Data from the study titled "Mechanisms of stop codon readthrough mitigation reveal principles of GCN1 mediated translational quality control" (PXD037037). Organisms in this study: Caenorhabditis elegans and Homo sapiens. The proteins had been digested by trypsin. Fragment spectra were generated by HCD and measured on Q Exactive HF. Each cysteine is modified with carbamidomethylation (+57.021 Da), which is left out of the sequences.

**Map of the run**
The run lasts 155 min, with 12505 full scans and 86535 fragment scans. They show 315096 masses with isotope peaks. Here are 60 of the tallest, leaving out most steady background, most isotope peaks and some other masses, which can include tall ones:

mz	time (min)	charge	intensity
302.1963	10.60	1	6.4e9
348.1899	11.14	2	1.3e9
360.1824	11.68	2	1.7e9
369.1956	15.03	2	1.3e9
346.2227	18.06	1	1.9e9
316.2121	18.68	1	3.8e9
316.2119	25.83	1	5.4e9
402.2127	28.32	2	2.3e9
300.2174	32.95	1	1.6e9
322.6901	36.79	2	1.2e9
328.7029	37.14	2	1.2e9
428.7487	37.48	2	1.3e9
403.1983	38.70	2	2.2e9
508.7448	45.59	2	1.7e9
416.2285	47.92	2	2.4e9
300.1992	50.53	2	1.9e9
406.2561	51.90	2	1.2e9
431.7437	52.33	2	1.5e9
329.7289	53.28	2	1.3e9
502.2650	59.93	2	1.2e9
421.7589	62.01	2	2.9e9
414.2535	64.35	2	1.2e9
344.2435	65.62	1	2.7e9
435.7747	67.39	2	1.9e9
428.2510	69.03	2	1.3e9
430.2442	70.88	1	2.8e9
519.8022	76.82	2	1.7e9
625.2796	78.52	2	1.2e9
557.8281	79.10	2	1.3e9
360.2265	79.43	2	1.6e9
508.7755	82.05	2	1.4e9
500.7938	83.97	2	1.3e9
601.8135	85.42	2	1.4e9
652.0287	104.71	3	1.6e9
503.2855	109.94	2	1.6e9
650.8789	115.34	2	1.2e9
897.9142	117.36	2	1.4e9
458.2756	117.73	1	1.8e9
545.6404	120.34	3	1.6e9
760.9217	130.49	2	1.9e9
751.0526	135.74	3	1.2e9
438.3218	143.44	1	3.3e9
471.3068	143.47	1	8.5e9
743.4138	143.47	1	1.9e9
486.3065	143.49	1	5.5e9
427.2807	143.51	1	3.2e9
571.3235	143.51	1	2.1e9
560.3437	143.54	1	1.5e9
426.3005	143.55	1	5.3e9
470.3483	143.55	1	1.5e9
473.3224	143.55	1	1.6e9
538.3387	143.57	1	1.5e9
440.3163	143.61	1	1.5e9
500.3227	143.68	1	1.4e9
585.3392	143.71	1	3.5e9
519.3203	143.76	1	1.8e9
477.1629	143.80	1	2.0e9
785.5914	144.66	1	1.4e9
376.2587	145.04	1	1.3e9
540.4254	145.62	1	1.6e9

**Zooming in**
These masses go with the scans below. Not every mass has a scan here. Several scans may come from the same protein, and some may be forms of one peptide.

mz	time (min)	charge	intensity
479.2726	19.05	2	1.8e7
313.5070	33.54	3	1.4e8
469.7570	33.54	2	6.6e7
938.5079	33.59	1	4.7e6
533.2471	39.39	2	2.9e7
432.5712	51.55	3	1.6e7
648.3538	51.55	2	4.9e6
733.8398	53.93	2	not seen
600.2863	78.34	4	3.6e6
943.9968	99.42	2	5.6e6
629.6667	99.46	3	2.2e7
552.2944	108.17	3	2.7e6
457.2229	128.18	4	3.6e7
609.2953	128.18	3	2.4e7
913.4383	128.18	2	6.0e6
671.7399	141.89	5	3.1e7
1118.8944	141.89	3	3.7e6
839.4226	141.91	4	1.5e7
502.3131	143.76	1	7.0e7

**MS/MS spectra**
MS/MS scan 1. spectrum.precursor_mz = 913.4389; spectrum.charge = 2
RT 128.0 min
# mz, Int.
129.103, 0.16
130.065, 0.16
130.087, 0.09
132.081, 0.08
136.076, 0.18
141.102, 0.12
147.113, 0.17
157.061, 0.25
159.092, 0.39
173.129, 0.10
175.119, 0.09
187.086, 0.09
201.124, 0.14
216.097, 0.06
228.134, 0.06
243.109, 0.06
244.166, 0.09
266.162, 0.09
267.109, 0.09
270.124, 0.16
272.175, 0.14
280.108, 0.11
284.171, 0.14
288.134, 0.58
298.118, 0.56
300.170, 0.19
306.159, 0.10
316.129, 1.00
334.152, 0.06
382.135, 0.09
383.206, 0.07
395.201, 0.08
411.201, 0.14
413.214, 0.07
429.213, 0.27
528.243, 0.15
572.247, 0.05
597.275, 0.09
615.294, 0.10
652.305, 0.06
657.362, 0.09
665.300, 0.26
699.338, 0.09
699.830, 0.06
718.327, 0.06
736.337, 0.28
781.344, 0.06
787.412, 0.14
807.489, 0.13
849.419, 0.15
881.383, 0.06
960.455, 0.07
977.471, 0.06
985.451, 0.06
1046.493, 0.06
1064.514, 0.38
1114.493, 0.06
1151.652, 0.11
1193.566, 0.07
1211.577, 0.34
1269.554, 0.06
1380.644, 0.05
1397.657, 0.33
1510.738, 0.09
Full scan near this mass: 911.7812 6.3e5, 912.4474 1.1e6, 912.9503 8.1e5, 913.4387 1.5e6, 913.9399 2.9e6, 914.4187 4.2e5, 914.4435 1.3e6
Plausible peptides:
* EWIWFSQIAHDEHK - 99%
Protein: NADH dehydrogenase [ubiquinone] 1 beta subcomplex subunit 11, mitochondrial (ndub-11, O44509)
Marked peaks:
ion	m/z
y1	147.11
y2	284.17
y3	413.21
y4	528.24
y5	665.30
y6	736.34
y7	849.42
y8	977.47
y9	1064.51
y10	1211.58
y11	1397.66
y11^2	699.34
y12	1510.74
b2	316.13
b3	429.21
b4	615.29
y1-H2O	129.10
y1-NH3	130.09
y2-H2O	266.16
y3-H2O	395.20
y6-H2O	718.33
y8-NH3	960.46
y9-H2O	1046.49
y10-H2O	1193.57
y11-NH3	1380.64
b2-H2O	298.12
b3-H2O	411.20
b4-H2O	597.28
a2	288.13
internal-SQ	216.10
internal-EH	267.11
internal-WI-CO	272.18
internal-WI	300.17
internal-WF-CO	306.16
internal-WF	334.15
internal-HDE	382.14
imm. W	159.09

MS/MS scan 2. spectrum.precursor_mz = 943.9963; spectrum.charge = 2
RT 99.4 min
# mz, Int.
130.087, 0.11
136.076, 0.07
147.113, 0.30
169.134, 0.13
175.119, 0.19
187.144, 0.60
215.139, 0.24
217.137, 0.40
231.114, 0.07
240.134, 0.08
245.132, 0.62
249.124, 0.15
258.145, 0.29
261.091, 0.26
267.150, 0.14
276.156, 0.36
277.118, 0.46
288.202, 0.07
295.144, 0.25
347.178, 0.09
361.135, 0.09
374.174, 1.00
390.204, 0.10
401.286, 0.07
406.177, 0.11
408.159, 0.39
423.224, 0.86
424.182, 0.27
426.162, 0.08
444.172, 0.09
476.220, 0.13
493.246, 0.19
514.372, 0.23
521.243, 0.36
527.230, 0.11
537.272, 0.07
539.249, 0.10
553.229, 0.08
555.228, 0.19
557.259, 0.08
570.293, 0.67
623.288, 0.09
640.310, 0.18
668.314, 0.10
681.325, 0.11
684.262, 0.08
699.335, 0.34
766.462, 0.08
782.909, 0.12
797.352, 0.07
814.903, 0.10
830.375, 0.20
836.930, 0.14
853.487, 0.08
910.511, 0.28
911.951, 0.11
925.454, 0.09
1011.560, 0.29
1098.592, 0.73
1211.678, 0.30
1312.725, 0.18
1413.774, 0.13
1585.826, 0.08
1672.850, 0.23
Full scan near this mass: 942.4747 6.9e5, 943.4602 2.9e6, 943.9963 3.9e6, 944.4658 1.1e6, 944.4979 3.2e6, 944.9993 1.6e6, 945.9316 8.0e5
Plausible peptides:
* TISGDTTLSTGSHDLLIR - 99%
Protein: UBX domain-containing protein (CELE_H40L08.1, O45628)
Marked peaks:
ion	m/z
y1	175.12
y2	288.20
y3	401.29
y4	514.37
y6	766.46
y7	853.49
y8	910.51
y9	1011.56
y10	1098.59
y11	1211.68
y12	1312.73
y13	1413.77
y15	1585.83
y16	1672.85
y16^2	836.93
b2	215.14
b6-H2O	557.26
a2	187.14
internal-ISG-H2O	240.13
internal-ISG	258.15
internal-SGDT	361.14

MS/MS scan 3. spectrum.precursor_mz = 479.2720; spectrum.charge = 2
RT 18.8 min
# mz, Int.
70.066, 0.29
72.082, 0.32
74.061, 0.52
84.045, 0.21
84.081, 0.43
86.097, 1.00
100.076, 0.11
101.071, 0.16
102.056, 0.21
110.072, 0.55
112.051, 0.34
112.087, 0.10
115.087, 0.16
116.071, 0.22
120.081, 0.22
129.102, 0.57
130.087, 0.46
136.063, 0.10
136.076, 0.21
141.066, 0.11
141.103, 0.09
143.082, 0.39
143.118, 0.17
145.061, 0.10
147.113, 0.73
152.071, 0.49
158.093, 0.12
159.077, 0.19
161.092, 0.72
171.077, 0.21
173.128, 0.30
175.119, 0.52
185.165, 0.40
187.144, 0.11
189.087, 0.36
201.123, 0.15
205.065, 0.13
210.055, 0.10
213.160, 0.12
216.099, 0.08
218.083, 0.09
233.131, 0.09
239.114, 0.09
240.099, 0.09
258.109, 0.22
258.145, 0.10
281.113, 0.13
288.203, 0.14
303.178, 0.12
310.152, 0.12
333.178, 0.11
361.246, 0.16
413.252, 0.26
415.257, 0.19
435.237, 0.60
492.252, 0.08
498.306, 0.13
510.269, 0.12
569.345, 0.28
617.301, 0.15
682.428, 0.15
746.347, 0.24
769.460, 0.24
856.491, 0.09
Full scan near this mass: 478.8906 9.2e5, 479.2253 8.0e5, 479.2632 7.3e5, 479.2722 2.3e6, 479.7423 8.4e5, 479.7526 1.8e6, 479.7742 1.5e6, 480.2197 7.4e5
Plausible peptides:
* TSTVPPSLR - 65%
Protein: Cyclic AMP-dependent transcription factor ATF-6 beta (ATF6B, Q99941, Homo sapiens), if the peptide is right
Marked peaks:
ion	m/z
y1	175.12
y2	288.20
y5	569.35
y7	769.46
y8	856.49
b2	189.09
y1-NH3	158.09
b2-H2O	171.08
a1	74.06
a2	161.09
imm. P	70.07
imm. V	72.08
imm. L/I	86.10
imm. R-NH3	112.09

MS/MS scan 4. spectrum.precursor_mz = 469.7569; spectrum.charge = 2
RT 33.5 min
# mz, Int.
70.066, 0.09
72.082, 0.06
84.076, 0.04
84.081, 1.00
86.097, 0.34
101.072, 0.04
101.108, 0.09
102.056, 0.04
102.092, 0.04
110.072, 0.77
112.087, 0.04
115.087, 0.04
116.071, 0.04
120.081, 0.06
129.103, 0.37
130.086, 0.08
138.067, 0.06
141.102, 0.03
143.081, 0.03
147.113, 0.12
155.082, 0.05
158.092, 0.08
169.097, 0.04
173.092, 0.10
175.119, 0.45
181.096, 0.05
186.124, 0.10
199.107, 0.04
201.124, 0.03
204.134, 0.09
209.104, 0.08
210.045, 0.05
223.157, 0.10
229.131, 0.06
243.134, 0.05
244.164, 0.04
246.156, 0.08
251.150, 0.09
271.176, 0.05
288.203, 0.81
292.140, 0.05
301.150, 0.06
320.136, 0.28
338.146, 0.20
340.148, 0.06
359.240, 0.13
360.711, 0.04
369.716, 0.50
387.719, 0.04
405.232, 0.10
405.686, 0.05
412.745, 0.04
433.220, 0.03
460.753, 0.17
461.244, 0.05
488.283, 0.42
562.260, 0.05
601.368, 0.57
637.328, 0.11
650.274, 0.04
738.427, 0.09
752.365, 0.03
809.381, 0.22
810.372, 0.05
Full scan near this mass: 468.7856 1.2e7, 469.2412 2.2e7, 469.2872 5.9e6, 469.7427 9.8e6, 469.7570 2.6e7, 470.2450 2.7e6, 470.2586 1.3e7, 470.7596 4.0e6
Plausible peptides:
* EAHLEIAR - 99%
Protein: NADH dehydrogenase [ubiquinone] 1 beta subcomplex subunit 11, mitochondrial (ndub-11, O44509)
Marked peaks:
ion	m/z
y1	175.12
y2	246.16
y3	359.24
y4	488.28
y5	601.37
y6	738.43
y6^2	369.72
y7^2	405.23
b3	338.15
y1-NH3	158.09
y2-NH3	229.13
y6-H2O^2	360.71
b3-H2O	320.14
b4-H2O	433.22
b5-H2O	562.26
a1	102.06
a2	173.09
precursor-H2O^2	460.75
precursor-NH3^2	461.24
internal-AH	209.10
internal-HL-CO	223.16
internal-LE	243.13
internal-HL	251.15
imm. L/I	86.10
imm. H	110.07
imm. R-NH3	112.09
Probable co-eluting peptide: KGDSFDIR, charge 2, m/z 469.24; its peaks: b2 186.12, y2 288.20, b3 301.15, y5 637.33, b6 650.27, y7 809.38

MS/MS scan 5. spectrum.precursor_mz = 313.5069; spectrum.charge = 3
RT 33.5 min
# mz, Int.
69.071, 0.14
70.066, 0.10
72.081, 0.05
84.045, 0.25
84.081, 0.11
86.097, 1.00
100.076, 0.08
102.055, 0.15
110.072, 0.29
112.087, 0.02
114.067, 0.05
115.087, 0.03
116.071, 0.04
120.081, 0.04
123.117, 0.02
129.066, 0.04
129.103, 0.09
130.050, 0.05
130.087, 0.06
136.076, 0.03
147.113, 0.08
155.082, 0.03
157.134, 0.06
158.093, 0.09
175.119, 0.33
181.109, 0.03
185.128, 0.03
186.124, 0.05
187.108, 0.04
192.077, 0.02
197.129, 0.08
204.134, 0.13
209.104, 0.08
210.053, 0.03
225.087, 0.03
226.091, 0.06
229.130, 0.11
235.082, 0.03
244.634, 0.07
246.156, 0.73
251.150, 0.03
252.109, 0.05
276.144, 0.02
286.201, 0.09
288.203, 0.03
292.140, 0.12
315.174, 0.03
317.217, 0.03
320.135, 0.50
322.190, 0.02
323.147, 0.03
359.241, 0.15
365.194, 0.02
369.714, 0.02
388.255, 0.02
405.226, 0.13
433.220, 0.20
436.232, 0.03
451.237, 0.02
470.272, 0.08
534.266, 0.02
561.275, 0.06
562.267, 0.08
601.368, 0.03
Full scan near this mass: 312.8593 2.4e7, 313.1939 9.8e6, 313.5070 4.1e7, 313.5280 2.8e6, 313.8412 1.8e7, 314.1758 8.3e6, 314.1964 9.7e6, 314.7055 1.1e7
Same neutral mass as scan 4, at another charge and at about the same time. Recurring here: that scan's y1, y2, y3, y5 and y6^2.
Plausible peptides:
* EAHLEIAR - 99%
Protein: NADH dehydrogenase [ubiquinone] 1 beta subcomplex subunit 11, mitochondrial (ndub-11, O44509)
Marked peaks:
ion	m/z
y1	175.12
y2	246.16
y3	359.24
y5	601.37
y6^2	369.71
y1-NH3	158.09
y2-NH3	229.13
y4-H2O	470.27
b3-H2O	320.14
b4-H2O	433.22
b5-H2O	562.27
a1	102.06
internal-IA-CO	157.13
internal-AH-CO	181.11
internal-IA	185.13
internal-AH	209.10
internal-HL	251.15
internal-AHL	322.19
imm. E-H2O	84.05
imm. L/I	86.10
imm. H	110.07
imm. R-NH3	112.09
Probable co-eluting peptide: INHAIAIGK, charge 3, m/z 312.86; its peaks: y1 147.11, y2 204.13, y3 317.22, b3 365.19, y4 388.26, b4 436.23

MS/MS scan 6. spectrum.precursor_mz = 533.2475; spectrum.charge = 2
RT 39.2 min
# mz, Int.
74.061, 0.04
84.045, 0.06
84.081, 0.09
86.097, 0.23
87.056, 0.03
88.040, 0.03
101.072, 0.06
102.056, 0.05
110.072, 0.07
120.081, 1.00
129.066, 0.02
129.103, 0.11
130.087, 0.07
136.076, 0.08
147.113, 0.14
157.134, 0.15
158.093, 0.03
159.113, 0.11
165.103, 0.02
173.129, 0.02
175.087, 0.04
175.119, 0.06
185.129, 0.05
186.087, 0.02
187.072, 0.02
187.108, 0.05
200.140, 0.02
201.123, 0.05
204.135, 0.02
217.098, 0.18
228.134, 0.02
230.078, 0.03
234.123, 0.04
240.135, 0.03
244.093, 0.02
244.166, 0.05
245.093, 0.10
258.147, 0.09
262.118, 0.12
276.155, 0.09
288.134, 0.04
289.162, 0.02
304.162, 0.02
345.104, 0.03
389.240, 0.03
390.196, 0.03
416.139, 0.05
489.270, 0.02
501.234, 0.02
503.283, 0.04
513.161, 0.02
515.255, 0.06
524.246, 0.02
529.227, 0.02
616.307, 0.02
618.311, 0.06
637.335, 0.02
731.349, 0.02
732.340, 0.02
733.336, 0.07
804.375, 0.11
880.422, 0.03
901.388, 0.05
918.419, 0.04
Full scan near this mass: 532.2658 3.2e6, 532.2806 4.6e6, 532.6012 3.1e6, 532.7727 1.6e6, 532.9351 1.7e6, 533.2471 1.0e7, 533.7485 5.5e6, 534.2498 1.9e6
Plausible peptides:
* FNADDNIEK - 99%
Protein: UBX domain-containing protein (CELE_H40L08.1, O45628)
Marked peaks:
ion	m/z
y1	147.11
y2	276.16
y3	389.24
y4	503.28
y5	618.31
y6	733.34
y7	804.38
y8	918.42
b2	262.12
y1-H2O	129.10
y1-NH3	130.09
y2-H2O	258.15
y8-NH3	901.39
b2-NH3	245.09
a2	234.12
precursor-H2O^2	524.25
internal-NA-CO	158.09
internal-NA	186.09
internal-AD	187.07
internal-NI-CO	200.14
internal-NI	228.13
internal-DN	230.08
internal-DDN	345.10
internal-NADD	416.14
imm. E-H2O	84.05
imm. K-NH3	84.08
imm. L/I	86.10
imm. N	87.06
imm. D	88.04
imm. E	102.06
imm. F	120.08

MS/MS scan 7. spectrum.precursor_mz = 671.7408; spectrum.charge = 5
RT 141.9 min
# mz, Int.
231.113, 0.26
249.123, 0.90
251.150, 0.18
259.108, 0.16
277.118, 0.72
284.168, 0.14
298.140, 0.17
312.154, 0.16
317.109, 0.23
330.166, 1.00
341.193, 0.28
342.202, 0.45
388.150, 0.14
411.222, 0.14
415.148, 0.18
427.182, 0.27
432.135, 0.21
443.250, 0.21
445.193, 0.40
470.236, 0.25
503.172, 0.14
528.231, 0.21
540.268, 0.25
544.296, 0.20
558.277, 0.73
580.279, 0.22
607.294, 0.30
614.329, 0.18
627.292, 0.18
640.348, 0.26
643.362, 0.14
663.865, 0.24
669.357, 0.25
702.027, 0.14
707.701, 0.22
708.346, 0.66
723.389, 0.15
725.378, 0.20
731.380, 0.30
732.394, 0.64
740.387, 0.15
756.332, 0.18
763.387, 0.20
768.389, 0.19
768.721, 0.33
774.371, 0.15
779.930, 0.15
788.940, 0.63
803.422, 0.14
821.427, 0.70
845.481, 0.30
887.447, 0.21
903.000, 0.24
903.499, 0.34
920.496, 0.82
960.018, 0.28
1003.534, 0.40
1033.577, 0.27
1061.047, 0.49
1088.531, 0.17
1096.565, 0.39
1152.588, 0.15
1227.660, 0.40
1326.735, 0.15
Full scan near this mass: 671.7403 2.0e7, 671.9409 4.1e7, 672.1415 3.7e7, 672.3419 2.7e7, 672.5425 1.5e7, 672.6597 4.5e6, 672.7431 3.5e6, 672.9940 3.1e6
Plausible peptides:
* TDIIDLSEFEADSNDILHVGHIVLTHEGHK - 99%
Protein: TransThyretin-Related family domain (ttr-34, A3FPK9)
Marked peaks:
ion	m/z
y2	284.17
y3	341.19
y4	470.24
y5	607.29
y6	708.35
y7	821.43
y7^2	411.22
y8	920.50
y9	1033.58
y11	1227.66
y11^2	614.33
y12	1326.74
y12^2	663.87
y13^2	732.39
y14^2	788.94
y15^2	845.48
y16^2	903.00
y17^2	960.02
y17^3	640.35
y18^2	1003.53
y18^3	669.36
y19^2	1061.05
y19^3	707.70
y20^2	1096.57
y20^3	731.38
b3	330.17
b4	443.25
b5	558.28
y7-H2O	803.42
y13-H2O^2	723.39
y14-H2O^2	779.93
b3-H2O	312.15
b5-H2O	540.27
b7-H2O	740.39
internal-EF-CO	249.12
internal-LH	251.15
internal-EF-H2O	259.11
internal-EF	277.12
internal-DSN	317.11
internal-DII	342.20
internal-ADSN	388.15
internal-DSND	432.14
internal-DLSE	445.19
y16^2 M+1	903.50

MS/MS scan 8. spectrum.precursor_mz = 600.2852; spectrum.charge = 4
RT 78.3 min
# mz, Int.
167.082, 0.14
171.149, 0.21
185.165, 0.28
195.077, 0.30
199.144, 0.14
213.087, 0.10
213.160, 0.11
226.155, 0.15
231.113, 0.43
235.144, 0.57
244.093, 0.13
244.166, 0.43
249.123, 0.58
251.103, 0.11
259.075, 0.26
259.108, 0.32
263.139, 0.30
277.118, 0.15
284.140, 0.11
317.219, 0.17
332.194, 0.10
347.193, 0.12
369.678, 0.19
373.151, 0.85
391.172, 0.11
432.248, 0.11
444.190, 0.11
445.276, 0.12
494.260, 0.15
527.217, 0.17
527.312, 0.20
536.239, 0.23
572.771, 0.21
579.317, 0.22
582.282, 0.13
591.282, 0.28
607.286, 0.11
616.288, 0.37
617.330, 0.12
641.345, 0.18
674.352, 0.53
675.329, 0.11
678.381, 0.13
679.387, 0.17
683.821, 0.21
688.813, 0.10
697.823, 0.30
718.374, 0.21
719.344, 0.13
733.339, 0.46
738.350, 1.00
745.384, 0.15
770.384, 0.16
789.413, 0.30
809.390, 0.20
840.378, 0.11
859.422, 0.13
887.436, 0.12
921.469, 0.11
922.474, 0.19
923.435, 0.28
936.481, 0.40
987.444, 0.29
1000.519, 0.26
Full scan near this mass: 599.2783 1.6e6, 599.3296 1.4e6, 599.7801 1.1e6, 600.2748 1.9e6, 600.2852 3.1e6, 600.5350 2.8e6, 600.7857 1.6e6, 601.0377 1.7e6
Plausible peptides:
* KPDNYRPGTDSYAYENPWPK - 90%
Protein: NADH dehydrogenase [ubiquinone] 1 beta subcomplex subunit 11, mitochondrial (ndub-11, O44509)
Marked peaks:
ion	m/z
y2	244.17
y5	641.35
y6	770.38
b2	226.16
b10^2	572.77
b11^2	616.29
b12^2	697.82
b13^2	733.34
b11-H2O^2	607.29
b12-H2O^2	688.81
Probable co-eluting peptide: VYFATGDIGQK, charge 2, m/z 599.81; its peaks: b2 263.14, y3 332.19, y4 445.28, y7 718.37, y8 789.41, y9 936.48

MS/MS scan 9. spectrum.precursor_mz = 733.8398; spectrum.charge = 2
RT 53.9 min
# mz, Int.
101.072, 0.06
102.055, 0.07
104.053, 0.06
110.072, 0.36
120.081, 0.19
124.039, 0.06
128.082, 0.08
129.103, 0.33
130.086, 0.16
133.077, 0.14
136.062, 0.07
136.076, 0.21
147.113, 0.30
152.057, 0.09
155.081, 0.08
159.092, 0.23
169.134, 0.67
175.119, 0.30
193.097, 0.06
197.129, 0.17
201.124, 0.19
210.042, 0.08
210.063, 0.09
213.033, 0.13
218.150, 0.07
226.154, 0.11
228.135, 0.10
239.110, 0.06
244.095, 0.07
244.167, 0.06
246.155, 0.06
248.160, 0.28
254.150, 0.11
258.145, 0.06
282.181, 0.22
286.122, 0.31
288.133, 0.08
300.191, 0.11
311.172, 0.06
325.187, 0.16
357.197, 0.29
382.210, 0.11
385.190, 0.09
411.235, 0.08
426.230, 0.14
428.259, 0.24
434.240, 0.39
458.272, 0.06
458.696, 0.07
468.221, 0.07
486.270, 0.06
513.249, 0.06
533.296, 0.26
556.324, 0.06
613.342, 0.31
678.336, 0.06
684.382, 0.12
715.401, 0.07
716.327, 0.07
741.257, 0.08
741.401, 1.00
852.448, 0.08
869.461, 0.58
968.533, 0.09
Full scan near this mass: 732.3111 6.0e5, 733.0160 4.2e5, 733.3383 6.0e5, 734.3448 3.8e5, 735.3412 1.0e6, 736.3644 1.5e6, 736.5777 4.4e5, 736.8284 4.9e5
Plausible peptides: no peptide assigned

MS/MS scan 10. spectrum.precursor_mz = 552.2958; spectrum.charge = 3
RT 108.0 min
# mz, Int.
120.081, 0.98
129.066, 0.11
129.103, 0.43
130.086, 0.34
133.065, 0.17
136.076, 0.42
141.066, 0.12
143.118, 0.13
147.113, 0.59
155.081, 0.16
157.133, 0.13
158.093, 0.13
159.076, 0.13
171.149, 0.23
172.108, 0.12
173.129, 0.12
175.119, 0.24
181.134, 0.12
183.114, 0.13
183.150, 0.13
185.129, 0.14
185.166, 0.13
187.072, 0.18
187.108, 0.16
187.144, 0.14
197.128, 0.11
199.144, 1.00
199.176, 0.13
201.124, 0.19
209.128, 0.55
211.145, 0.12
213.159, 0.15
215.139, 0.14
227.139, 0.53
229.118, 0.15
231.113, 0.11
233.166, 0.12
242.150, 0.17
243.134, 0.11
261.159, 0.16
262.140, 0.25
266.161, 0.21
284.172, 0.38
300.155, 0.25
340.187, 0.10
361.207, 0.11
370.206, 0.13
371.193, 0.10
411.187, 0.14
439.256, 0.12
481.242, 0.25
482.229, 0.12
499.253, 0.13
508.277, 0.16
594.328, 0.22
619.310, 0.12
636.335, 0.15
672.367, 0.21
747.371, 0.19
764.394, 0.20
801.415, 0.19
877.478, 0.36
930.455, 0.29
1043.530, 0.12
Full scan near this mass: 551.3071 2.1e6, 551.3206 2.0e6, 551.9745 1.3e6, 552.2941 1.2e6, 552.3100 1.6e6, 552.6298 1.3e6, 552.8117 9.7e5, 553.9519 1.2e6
Plausible peptides:
* QAIDALIEESSTIHK - 98%
Protein: Winged helix-turn-helix domain-containing protein (CELE_H14E04.2, H2L0A6)
Marked peaks:
ion	m/z
y1	147.11
y2	284.17
y6	672.37
y7	801.42
y8	930.46
y9	1043.53
b5	499.25
y1-H2O	129.10
y1-NH3	130.09
y2-H2O	266.16
b4-NH3	411.19
b5-H2O	481.24
b5-NH3	482.23
b6-H2O	594.33
a2	172.11
internal-AID	300.16
internal-AIDA	371.19

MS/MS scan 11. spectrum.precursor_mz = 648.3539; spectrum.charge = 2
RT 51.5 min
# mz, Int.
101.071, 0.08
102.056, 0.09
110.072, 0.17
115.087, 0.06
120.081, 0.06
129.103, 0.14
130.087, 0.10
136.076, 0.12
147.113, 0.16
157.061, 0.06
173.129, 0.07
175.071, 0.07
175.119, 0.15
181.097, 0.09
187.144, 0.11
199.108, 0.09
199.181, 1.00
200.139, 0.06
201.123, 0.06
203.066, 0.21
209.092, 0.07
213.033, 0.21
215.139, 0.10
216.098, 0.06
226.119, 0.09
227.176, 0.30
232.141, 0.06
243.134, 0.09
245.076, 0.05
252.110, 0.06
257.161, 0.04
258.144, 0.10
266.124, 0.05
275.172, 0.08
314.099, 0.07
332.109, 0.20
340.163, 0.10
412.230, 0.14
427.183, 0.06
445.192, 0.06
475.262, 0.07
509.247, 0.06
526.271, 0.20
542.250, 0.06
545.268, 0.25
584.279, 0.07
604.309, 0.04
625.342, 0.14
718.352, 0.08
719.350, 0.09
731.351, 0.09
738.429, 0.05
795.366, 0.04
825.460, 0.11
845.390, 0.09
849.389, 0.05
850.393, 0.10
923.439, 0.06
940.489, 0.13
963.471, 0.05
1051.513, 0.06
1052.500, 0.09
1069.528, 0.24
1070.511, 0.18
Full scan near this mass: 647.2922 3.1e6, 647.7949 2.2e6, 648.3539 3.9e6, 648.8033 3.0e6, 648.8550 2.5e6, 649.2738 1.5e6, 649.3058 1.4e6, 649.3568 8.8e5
Plausible peptides:
* LIEDSIVNHQK - 99%
Protein: Plectrovirus-related protein (CELE_Y50D4A.10, U4PET7)
Marked peaks:
ion	m/z
y1	147.11
y2	275.17
y3	412.23
y4	526.27
y5	625.34
y6	738.43
y7	825.46
y8	940.49
y9	1069.53
b2	227.18
y1-H2O	129.10
y1-NH3	130.09
y2-H2O	257.16
y2-NH3	258.14
y4-NH3	509.25
y9-H2O	1051.51
y9-NH3	1052.50
a2	199.18
internal-SI-CO	173.13
internal-SI	201.12
internal-IE-CO	215.14
internal-IE	243.13
internal-ED	245.08
internal-NH	252.11
internal-HQ	266.12
imm. Q	101.07
imm. E	102.06
imm. H	110.07
Probable co-eluting peptide: SDELMNEATQR, charge 2, m/z 647.29; its peaks: y1 175.12, b2 203.07, b3 332.11, b4 445.19, y4 475.26, y5 604.31, y6 718.35, y7 849.39

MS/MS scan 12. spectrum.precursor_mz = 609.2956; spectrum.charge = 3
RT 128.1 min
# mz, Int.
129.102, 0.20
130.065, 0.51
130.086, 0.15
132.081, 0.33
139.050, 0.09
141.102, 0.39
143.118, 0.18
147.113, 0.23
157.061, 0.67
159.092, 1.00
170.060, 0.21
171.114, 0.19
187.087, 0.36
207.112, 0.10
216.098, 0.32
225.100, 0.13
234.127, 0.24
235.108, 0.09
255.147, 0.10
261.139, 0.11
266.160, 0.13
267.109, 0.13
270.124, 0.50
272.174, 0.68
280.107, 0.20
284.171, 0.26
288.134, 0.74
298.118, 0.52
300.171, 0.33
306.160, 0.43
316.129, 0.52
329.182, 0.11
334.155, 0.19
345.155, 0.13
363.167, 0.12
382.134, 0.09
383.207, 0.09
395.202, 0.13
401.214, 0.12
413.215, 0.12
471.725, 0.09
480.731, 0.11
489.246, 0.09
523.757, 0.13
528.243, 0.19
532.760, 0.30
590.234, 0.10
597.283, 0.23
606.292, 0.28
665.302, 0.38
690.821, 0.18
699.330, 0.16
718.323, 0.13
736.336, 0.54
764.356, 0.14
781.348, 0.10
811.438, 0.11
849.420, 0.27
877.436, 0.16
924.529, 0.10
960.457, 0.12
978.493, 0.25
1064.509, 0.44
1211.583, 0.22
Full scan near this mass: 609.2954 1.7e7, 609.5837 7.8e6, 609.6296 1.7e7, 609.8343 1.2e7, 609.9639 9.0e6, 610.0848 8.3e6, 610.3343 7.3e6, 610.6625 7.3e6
Same neutral mass as scan 1, in a different charge state and at about the same time. Shared peaks include that scan's y3, y4, y5, y6, y7, y9, y10 and y11^2.
Plausible peptides:
* EWIWFSQIAHDEHK - 99%
Protein: NADH dehydrogenase [ubiquinone] 1 beta subcomplex subunit 11, mitochondrial (ndub-11, O44509)
Marked peaks:
ion	m/z
y1	147.11
y2	284.17
y3	413.22
y3^2	207.11
y4	528.24
y5	665.30
y6	736.34
y7	849.42
y8^2	489.25
y9	1064.51
y9^2	532.76
y10	1211.58
y10^2	606.29
y11^2	699.33
b2	316.13
y1-H2O	129.10
y1-NH3	130.09
y2-H2O	266.16
y3-H2O	395.20
y6-H2O	718.32
y8-NH3	960.46
y8-NH3^2	480.73
y9-H2O^2	523.76
y11-NH3^2	690.82
b2-H2O	298.12
b4-H2O	597.28
a2	288.13
a3	401.21
internal-SQ	216.10
internal-FS	235.11
internal-EH	267.11
internal-WI-CO	272.17
internal-WI	300.17
internal-WF-CO	306.16
internal-SQI	329.18
internal-WF	334.16
internal-FSQ-H2O	345.16
internal-FSQ	363.17
internal-HDE	382.13
imm. W	159.09

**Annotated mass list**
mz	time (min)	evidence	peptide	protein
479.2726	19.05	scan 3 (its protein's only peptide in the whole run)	TSTVPPSLR (uncertain)	ATF6B, if the peptide is right (rests on one peptide)
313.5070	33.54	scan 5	EAHLEIAR	ndub-11
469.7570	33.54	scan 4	EAHLEIAR	ndub-11
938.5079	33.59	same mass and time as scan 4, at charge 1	EAHLEIAR	ndub-11
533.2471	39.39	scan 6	FNADDNIEK	UBX domain-containing protein (O45628)
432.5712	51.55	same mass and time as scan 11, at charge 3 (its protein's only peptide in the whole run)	LIEDSIVNHQK	Plectrovirus-related protein (U4PET7) (rests on one peptide)
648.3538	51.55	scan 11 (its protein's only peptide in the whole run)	LIEDSIVNHQK	Plectrovirus-related protein (U4PET7) (rests on one peptide)
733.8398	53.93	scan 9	unassigned	-
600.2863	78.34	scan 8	KPDNYRPGTDSYAYENPWPK	ndub-11
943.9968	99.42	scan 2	TISGDTTLSTGSHDLLIR	UBX domain-containing protein (O45628)
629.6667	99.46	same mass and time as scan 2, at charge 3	TISGDTTLSTGSHDLLIR	UBX domain-containing protein (O45628)
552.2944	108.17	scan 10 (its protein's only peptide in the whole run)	QAIDALIEESSTIHK	Winged helix-turn-helix domain-containing protein (H2L0A6) (rests on one peptide)
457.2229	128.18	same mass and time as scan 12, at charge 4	EWIWFSQIAHDEHK	ndub-11
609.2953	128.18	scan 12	EWIWFSQIAHDEHK	ndub-11
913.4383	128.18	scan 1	EWIWFSQIAHDEHK	ndub-11
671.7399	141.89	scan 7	TDIIDLSEFEADSNDILHVGHIVLTHEGHK	ttr-34
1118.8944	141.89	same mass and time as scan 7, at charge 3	TDIIDLSEFEADSNDILHVGHIVLTHEGHK	ttr-34
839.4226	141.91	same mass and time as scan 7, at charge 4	TDIIDLSEFEADSNDILHVGHIVLTHEGHK	ttr-34
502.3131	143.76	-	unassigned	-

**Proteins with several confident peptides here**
- Scans 1, 4, 5, 8 and 12: 3 peptides of NADH dehydrogenase [ubiquinone] 1 beta subcomplex subunit 11, mitochondrial (ndub-11, O44509). These scans cover residues 36-55, 84-97 and 138-145 of its 181 residues.
- Scans 2 and 6: 2 peptides of UBX domain-containing protein (CELE_H40L08.1, O45628). These scans cover residues 338-355 and 365-373 of its 444 residues.